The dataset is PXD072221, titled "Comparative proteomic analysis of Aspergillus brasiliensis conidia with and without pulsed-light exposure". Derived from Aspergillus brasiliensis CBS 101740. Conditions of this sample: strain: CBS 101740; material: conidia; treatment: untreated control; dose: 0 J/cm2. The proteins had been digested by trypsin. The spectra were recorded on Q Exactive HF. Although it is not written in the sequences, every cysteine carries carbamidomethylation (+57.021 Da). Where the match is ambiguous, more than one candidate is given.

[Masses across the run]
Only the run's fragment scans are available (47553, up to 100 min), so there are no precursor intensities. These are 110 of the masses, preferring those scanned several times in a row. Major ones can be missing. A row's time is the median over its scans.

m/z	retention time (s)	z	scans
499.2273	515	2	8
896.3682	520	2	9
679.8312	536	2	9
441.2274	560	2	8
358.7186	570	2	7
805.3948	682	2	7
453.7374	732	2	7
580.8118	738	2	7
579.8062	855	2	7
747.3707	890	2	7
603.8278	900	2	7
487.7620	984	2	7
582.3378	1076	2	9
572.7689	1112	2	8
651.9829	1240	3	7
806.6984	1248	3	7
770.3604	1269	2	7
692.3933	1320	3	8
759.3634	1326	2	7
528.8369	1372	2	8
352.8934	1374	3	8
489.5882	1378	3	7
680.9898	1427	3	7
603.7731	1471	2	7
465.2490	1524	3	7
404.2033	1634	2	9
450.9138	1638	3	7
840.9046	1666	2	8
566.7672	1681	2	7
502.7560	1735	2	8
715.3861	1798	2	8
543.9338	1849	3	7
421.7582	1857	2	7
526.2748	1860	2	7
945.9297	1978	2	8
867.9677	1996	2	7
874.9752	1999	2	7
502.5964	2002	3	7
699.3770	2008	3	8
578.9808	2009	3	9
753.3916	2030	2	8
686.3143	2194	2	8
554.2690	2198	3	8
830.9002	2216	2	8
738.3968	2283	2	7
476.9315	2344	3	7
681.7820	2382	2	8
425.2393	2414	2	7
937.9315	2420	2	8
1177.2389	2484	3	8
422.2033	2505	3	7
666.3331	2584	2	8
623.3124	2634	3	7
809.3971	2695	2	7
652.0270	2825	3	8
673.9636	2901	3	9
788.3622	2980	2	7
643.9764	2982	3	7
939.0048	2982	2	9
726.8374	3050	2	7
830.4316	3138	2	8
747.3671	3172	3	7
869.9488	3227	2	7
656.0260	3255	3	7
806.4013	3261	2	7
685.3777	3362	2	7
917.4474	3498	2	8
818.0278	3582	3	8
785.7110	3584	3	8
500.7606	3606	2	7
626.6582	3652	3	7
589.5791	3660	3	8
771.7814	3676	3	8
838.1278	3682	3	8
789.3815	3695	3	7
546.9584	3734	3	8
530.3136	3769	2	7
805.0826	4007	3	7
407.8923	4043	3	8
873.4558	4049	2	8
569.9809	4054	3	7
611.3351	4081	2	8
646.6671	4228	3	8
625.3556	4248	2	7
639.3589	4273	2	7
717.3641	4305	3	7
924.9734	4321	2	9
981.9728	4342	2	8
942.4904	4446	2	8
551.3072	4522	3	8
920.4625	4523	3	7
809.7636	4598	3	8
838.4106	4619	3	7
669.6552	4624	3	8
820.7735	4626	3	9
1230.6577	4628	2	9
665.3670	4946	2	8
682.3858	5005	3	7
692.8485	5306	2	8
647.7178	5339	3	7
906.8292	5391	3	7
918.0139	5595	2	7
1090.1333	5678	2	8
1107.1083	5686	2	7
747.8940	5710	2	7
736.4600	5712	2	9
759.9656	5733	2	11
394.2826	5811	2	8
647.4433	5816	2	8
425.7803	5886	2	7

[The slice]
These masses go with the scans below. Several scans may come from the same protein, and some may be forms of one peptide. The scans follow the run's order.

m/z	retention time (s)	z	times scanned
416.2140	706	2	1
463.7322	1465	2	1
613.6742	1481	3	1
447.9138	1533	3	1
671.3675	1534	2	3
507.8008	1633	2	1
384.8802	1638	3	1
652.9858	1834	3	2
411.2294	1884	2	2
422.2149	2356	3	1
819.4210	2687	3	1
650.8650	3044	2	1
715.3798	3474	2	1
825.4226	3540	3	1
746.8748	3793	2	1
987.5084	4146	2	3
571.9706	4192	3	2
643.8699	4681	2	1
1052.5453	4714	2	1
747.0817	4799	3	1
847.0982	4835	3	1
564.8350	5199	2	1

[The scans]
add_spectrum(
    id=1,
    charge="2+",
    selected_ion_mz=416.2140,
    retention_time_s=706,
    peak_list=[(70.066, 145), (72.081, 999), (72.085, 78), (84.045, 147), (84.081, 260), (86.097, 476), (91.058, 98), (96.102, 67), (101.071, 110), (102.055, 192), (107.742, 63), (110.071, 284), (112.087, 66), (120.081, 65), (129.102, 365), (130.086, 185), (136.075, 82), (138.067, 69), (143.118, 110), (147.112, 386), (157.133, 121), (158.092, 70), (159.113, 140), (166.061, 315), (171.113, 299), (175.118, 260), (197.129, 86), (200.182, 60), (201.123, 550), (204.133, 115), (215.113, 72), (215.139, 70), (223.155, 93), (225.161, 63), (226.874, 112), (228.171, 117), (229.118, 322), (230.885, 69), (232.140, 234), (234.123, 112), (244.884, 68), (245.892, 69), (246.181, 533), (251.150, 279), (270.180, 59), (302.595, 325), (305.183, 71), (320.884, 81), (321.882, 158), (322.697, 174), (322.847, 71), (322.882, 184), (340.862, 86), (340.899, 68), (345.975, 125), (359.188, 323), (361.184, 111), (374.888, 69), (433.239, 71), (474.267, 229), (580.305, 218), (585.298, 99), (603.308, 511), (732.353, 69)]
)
Putative peptide: VEELEGR (0.99)
What each peak is: 175.118 y1, 232.140 y2, 361.184 y3, 474.267 y4, 603.308 y5, 732.353 y6, 229.118 b2, 158.092 y1-NH3, 215.113 y2-NH3, 585.298 y5-H2O, 201.123 a2, 72.081 V immonium, 84.045 E-H2O immonium, 86.097 L/I immonium, 102.055 E immonium, 112.087 R-NH3 immonium

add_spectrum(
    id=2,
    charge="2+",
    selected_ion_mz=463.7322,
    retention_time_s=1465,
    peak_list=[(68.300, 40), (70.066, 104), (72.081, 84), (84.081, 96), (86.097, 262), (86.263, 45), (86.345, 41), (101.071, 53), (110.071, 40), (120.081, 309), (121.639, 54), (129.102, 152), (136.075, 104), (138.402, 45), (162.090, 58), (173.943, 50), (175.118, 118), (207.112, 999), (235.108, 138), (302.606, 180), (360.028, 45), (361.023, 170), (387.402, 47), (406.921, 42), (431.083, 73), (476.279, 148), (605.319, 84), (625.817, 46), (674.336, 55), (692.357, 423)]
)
Putative peptide: SFSETLSR (0.98)
What each peak is: 175.118 y1, 476.279 y4, 605.319 y5, 692.357 y6, 235.108 b2, 674.336 y6-H2O, 207.112 a2, 86.097 L/I immonium, 120.081 F immonium

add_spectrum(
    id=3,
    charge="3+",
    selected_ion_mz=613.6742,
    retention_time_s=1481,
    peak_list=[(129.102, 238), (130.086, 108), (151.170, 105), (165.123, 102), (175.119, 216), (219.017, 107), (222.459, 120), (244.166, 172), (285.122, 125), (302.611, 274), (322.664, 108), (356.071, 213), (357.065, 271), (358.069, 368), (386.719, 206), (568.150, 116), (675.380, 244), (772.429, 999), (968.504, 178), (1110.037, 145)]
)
Putative peptide: IGGQKPTASQVPGSTLAAR (0.60)
What each peak is: 175.119 y1, 675.380 y7, 772.429 y8, 386.719 y8^2+, 968.504 b10

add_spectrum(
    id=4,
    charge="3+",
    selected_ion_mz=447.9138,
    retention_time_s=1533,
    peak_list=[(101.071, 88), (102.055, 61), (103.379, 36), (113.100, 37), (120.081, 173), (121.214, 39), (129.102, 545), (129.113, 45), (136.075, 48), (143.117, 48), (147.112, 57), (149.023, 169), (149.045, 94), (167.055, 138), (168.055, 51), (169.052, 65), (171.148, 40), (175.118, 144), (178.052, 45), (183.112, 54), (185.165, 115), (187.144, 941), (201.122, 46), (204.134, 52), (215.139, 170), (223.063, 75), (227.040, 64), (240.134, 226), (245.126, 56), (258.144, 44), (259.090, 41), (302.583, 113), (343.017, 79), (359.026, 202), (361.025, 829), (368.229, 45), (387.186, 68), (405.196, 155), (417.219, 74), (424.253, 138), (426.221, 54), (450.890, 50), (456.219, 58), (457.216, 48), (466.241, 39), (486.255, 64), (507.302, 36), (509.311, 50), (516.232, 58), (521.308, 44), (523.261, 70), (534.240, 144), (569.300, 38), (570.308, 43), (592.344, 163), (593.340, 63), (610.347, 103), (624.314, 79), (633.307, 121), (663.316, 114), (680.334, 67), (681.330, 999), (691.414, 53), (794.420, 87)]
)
Putative peptide: ELKAPAVVEKEE (0.90)
What each peak is: 405.196 y3, 534.240 y4, 633.307 y5, 486.255 y9^2+, 610.347 b6, 259.090 y2-H2O, 387.186 y3-H2O, 516.232 y4-H2O, 424.253 b4-H2O, 521.308 b5-H2O, 592.344 b6-H2O, 691.414 b7-H2O, 102.055 a1, 215.139 a2

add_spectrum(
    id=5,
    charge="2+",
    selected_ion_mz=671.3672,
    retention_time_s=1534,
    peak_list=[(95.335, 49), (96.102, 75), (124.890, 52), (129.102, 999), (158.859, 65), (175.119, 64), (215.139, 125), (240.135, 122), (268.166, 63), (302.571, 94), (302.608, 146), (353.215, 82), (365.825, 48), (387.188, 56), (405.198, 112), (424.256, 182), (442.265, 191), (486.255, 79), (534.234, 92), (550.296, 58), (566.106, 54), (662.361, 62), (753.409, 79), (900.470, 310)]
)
The same neutral mass as scan 4, in a different charge state and at about the same time. Recurring here: scan 4's y3, y4 and y9^2+.
Putative peptide: ELKAPAVVEKEE (0.90)
What each peak is: 405.198 y3, 534.234 y4, 900.470 y8, 486.255 y9^2+, 550.296 y10^2+, 442.265 b4, 387.188 y3-H2O, 353.215 b3-H2O, 424.256 b4-H2O, 215.139 a2, 662.361 parent-H2O^2+, 240.135 int(APA), 268.166 int(PAV)

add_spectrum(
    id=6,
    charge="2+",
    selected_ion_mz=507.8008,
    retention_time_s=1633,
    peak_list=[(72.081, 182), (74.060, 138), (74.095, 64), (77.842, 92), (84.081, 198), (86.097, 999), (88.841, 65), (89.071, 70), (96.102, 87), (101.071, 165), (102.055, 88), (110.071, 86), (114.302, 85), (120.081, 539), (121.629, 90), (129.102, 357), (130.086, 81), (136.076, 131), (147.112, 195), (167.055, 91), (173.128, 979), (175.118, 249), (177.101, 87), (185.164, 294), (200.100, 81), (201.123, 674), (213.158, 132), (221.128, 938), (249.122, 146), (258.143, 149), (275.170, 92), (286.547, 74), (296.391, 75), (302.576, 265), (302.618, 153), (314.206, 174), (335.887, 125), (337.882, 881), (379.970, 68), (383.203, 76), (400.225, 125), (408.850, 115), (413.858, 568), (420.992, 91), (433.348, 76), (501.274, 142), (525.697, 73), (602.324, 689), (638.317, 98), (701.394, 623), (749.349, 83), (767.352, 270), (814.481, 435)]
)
Putative peptide: SIIVTTPQR (0.99)
What each peak is: 175.118 y1, 400.225 y3, 501.274 y4, 602.324 y5, 701.394 y6, 814.481 y7, 201.123 b2, 314.206 b3, 383.203 y3-NH3, 173.128 a2, 185.164 int(IV-CO), 213.158 int(IV), 72.081 V immonium, 74.060 T immonium, 86.097 L/I immonium, 101.071 Q immonium

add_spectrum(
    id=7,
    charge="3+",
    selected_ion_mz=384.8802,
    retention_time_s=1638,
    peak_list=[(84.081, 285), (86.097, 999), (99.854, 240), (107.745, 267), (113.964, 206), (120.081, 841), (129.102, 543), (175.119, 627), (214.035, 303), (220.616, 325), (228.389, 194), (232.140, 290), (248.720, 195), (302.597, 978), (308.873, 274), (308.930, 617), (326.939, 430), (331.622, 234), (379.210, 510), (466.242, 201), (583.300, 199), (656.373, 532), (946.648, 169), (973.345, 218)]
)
Putative peptide: KRGDLGFFGR (0.90)
What each peak is: 175.119 y1, 232.140 y2, 379.210 y3, 583.300 y5, 220.616 b4-NH3^2+, 84.081 K-NH3 immonium, 86.097 L/I immonium, 120.081 F immonium

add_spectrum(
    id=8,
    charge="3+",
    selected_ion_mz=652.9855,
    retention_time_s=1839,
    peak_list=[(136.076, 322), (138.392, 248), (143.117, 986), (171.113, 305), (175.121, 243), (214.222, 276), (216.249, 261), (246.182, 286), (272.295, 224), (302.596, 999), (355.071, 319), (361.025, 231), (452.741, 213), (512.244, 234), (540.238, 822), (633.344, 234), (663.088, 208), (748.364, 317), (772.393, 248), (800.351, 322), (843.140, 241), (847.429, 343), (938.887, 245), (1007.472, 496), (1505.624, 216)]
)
Putative peptide: GIQHIHTYCVDNCLVK (0.90)
What each peak is: 246.182 y2, 633.344 y5, 748.364 y6, 847.429 y7, 1007.472 y8, 171.113 b2, 143.117 a2, 136.076 Y immonium

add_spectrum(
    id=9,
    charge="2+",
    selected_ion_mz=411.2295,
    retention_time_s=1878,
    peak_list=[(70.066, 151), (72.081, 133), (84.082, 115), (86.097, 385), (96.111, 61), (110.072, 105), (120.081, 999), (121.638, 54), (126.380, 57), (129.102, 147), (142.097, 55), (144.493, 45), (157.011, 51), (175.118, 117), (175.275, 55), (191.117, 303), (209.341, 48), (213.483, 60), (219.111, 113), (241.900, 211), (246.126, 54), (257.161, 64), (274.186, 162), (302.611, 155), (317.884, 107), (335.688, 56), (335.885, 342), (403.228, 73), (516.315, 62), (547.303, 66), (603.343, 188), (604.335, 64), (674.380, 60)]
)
Putative peptide: FASIEVR (0.99)
What each peak is: 175.118 y1, 274.186 y2, 403.228 y3, 516.315 y4, 603.343 y5, 674.380 y6, 219.111 b2, 257.161 y2-NH3, 191.117 a2, 72.081 V immonium, 86.097 L/I immonium, 120.081 F immonium

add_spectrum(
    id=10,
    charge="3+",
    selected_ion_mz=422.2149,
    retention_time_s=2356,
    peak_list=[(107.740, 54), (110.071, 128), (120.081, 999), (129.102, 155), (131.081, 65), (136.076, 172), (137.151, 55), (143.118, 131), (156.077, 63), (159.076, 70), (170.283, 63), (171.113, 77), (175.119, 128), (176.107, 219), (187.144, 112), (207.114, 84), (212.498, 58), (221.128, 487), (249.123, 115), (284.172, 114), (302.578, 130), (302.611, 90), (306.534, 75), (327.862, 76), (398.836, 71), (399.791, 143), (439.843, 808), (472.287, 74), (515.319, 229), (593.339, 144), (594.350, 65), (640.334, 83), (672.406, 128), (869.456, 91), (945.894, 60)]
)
Putative peptide: FTFSAADAGLHK (0.50)
What each peak is: 284.172 y2, 640.334 y6, 869.456 y9, 249.123 b2, 129.102 y1-H2O, 221.128 a2, 110.071 H immonium, 120.081 F immonium

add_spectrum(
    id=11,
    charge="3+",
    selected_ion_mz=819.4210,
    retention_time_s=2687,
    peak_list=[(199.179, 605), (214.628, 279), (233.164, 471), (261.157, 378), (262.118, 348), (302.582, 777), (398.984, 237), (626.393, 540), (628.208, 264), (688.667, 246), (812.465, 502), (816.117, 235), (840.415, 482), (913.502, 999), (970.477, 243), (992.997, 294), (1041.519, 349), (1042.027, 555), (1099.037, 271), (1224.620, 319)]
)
Putative peptide: IFNPPKEEMKDDVTGEPLIQR (0.90)
What each peak is: 626.393 y5, 812.465 y7, 913.502 y8, 992.997 y17^2+, 1041.519 y18^2+, 261.157 b2, 1224.620 y11-H2O, 233.164 a2, 262.118 int(FN), 1042.027 y18^2+ 13C

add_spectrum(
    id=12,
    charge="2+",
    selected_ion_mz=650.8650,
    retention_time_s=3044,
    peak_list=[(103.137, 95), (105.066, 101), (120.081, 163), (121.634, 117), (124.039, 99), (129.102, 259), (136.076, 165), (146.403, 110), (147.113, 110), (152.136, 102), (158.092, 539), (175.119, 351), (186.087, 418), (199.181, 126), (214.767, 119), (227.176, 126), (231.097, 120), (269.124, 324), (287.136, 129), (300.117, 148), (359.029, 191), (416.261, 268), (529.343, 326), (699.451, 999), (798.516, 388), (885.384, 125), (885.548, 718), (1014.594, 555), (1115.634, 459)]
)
Putative peptide: NATESVGLILQR (0.99)
What each peak is: 175.119 y1, 416.261 y3, 529.343 y4, 699.451 y6, 798.516 y7, 885.548 y8, 1014.594 y9, 1115.634 y10, 186.087 b2, 287.136 b3, 269.124 b3-H2O, 158.092 a2, 199.181 int(LI-CO), 227.176 int(LI), 231.097 int(TE)

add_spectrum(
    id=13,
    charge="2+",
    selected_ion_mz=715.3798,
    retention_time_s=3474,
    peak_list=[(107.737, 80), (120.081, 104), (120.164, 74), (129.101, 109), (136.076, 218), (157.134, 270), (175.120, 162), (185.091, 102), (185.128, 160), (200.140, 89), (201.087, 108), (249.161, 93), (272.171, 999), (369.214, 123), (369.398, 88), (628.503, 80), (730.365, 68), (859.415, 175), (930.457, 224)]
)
Putative peptide: AITTLAELTEDPR (0.99)
What each peak is: 175.120 y1, 272.171 y2, 730.365 y6, 859.415 y7, 930.457 y8, 185.128 b2, 369.214 b4-H2O, 157.134 a2, 201.087 int(AE)

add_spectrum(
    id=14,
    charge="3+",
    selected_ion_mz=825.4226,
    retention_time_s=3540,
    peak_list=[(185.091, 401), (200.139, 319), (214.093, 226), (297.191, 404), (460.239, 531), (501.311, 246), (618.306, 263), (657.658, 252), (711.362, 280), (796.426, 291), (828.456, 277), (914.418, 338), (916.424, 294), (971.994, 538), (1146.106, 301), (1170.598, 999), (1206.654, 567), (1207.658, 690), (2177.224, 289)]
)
Putative peptide: SPFSLFGNASPAKPASSPLSAPSEK (0.90)
What each peak is: 460.239 y4, 618.306 y6, 1170.598 y12, 971.994 y20^2+, 185.091 b2, 200.139 int(AK), 297.191 int(PAK)

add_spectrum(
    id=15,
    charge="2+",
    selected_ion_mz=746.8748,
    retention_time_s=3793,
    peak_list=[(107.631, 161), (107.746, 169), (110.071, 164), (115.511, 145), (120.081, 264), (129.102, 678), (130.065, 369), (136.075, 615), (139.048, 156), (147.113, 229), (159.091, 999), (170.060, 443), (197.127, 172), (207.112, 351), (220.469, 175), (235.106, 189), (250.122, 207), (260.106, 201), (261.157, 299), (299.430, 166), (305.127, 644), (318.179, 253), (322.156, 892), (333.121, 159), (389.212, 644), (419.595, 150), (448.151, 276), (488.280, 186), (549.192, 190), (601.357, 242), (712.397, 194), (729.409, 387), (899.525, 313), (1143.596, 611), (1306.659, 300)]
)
Putative peptide: WYDEGLQLVAGNK (0.99)
What each peak is: 147.113 y1, 261.157 y2, 318.179 y3, 389.212 y4, 488.280 y5, 601.357 y6, 899.525 y9, 1143.596 y11, 1306.659 y12, 129.102 y1-H2O, 712.397 y7-NH3, 322.156 a2, 136.075 Y immonium, 159.091 W immonium

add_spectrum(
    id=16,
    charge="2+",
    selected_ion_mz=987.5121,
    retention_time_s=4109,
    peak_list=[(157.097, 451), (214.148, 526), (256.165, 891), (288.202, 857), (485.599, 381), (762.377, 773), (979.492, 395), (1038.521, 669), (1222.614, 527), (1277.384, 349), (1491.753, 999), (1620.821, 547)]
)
Putative peptide: GVVVGAGPDALYIASSNDIR (0.90)
What each peak is: 288.202 y2, 762.377 y7, 1038.521 y9, 1491.753 y14, 157.097 b2, 256.165 b3

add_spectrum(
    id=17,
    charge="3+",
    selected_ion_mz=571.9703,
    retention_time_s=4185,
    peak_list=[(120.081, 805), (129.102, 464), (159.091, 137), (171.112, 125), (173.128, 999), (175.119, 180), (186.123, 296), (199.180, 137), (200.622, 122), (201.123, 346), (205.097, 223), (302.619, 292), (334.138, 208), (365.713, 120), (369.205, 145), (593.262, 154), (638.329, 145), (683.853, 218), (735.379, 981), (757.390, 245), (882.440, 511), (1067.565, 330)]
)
Putative peptide: SLFGEIGKFPTFQSR (0.99)
What each peak is: 175.119 y1, 638.329 y5, 735.379 y6, 882.440 y7, 1067.565 y9, 683.853 y12^2+, 757.390 y13^2+, 201.123 b2, 173.128 a2, 171.112 int(IG), 186.123 int(GK), 205.097 int(FG), 334.138 int(FGE), 120.081 F immonium

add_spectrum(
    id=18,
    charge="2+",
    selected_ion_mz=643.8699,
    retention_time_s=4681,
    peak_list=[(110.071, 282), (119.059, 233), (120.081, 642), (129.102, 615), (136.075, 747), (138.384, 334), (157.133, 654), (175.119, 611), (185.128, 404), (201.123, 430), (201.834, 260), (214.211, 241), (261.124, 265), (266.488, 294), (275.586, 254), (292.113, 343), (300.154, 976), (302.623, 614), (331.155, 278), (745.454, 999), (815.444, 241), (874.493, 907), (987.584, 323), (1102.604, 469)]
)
Putative peptide: LADLESAVSLLR (0.90)
What each peak is: 175.119 y1, 745.454 y7, 874.493 y8, 987.584 y9, 1102.604 y10, 185.128 b2, 300.154 b3, 157.133 a2, 201.123 int(SL)

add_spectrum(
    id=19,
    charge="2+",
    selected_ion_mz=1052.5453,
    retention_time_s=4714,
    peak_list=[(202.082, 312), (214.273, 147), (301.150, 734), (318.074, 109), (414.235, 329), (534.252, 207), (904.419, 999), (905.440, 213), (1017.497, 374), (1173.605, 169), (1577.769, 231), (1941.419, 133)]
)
Putative peptide: SNVIIFEQGVLPCISNEGK (0.90)
What each peak is: 534.252 y5, 904.419 y8, 1017.497 y9, 1577.769 y14, 202.082 b2, 301.150 b3, 414.235 b4

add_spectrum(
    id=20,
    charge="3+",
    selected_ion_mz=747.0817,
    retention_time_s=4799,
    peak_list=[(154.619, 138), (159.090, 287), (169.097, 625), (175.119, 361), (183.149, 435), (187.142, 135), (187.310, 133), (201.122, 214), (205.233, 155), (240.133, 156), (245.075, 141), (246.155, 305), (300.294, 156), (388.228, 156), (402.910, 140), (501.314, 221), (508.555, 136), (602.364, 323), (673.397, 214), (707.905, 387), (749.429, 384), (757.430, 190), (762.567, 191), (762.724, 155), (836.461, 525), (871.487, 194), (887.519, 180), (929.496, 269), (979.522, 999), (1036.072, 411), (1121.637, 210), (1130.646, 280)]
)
Putative peptide: APITDEVVNGLKDTIGKLEAR (0.99)
What each peak is: 175.119 y1, 246.155 y2, 673.397 y6, 887.519 y8, 1130.646 y10, 707.905 y13^2+, 757.430 y14^2+, 871.487 y16^2+, 979.522 y18^2+, 1036.072 y19^2+, 169.097 b2, 245.075 int(DE)

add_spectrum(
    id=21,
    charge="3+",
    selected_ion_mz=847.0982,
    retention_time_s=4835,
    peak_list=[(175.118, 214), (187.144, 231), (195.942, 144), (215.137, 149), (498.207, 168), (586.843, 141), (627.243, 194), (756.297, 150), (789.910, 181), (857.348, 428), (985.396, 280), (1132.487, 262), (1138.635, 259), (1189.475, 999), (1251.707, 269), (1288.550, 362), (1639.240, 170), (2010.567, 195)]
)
Putative peptide: KELLEGILGANLVGFQTEEYCR (0.90)
What each peak is: 175.118 y1, 498.207 y3, 627.243 y4, 756.297 y5, 857.348 y6, 985.396 y7, 1132.487 y8, 1189.475 y9, 1288.550 y10, 1138.635 b11, 1251.707 b12

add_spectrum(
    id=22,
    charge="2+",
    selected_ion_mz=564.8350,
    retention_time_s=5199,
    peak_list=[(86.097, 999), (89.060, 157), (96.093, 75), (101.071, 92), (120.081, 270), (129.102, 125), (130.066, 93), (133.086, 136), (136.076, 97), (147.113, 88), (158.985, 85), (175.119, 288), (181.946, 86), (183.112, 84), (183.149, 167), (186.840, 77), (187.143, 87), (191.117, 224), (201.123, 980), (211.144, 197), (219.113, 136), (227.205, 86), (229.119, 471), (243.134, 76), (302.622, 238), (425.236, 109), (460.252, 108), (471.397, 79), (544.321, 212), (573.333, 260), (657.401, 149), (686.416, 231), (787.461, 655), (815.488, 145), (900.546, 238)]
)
Putative peptide: DLLTLLEGVR (0.99)
What each peak is: 175.119 y1, 460.252 y4, 573.333 y5, 686.416 y6, 787.461 y7, 900.546 y8, 229.119 b2, 425.236 b4-H2O, 201.123 a2, 243.134 int(LE), 86.097 L/I immonium

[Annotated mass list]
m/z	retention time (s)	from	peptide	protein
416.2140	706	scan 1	VEELEGR	ADK1
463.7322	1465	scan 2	SFSETLSR	Uncharacterized protein (A0A1L9U4S3)
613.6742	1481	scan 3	IGGQKPTASQVPGSTLAAR (uncertain)	Nucleoporin Nup159/Nup146 N-terminal domain-containing protein (A0A1L9V1Y5), if the peptide is right
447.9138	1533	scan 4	ELKAPAVVEKEE	UDP-N-acetylglucosamine diphosphorylase (A0A1L9U4I9)
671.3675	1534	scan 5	ELKAPAVVEKEE	UDP-N-acetylglucosamine diphosphorylase (A0A1L9U4I9)
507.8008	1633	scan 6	SIIVTTPQR	Uncharacterized protein (A0A1L9U4S3)
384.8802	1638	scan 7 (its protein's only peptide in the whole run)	KRGDLGFFGR	Peptidyl-prolyl cis-trans isomerase (A0A1L9U6U6) (rests on one peptide)
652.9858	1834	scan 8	GIQHIHTYCVDNCLVK	UDP-N-acetylglucosamine diphosphorylase (A0A1L9U4I9)
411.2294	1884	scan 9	FASIEVR	UDP-N-acetylglucosamine diphosphorylase (A0A1L9U4I9)
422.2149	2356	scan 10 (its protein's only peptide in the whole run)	FTFSAADAGLHK (uncertain)	GOLD domain-containing protein (A0A1L9UI75), if the peptide is right (rests on one peptide)
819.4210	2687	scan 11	IFNPPKEEMKDDVTGEPLIQR	ADK1
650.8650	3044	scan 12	NATESVGLILQR	UDP-N-acetylglucosamine diphosphorylase (A0A1L9U4I9)
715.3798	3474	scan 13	AITTLAELTEDPR	Uncharacterized protein (A0A1L9U4S3)
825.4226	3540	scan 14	SPFSLFGNASPAKPASSPLSAPSEK	Nucleoporin Nup159/Nup146 N-terminal domain-containing protein (A0A1L9V1Y5)
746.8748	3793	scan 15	WYDEGLQLVAGNK	UDP-N-acetylglucosamine diphosphorylase (A0A1L9U4I9)
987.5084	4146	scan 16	GVVVGAGPDALYIASSNDIR	Nucleoporin Nup159/Nup146 N-terminal domain-containing protein (A0A1L9V1Y5)
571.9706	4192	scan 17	SLFGEIGKFPTFQSR	Nucleoporin Nup159/Nup146 N-terminal domain-containing protein (A0A1L9V1Y5)
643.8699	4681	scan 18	LADLESAVSLLR	Nucleoporin Nup159/Nup146 N-terminal domain-containing protein (A0A1L9V1Y5)
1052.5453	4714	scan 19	SNVIIFEQGVLPCISNEGK	UDP-N-acetylglucosamine diphosphorylase (A0A1L9U4I9)
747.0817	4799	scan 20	APITDEVVNGLKDTIGKLEAR	ADK1
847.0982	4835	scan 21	KELLEGILGANLVGFQTEEYCR	Uncharacterized protein (A0A1L9U4S3)
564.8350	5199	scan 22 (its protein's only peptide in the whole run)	DLLTLLEGVR	SWIRM domain-containing protein (A0A1L9UX26) (rests on one peptide)

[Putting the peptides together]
- Scans 1, 11 and 20: 3 peptides of Adenylate kinase (ADK1, A0A1L9UN09). These scans cover residues 2-29 and 183-203 of its 258 residues.
- Scans 2, 6, 13 and 21: 4 peptides of Uncharacterized protein (ASPBRDRAFT_48613, A0A1L9U4S3). These scans cover residues 349-370, 625-632 and 681-702 of its 926 residues.
- Scans 4, 5, 8, 9, 12, 15 and 19: 6 peptides of UDP-N-acetylglucosamine diphosphorylase (ASPBRDRAFT_48891, A0A1L9U4I9). These scans cover residues 114-126, 213-231, 267-282, 308-319, 420-426 and 496-507 of its 507 residues.
- Scans 14, 16, 17 and 18: 4 peptides of Nucleoporin Nup159/Nup146 N-terminal domain-containing protein (ASPBRDRAFT_111806, A0A1L9V1Y5). These scans cover residues 67-86, 786-810, 1026-1040 and 1308-1319 of its 1485 residues. Scan 3 may belong here too.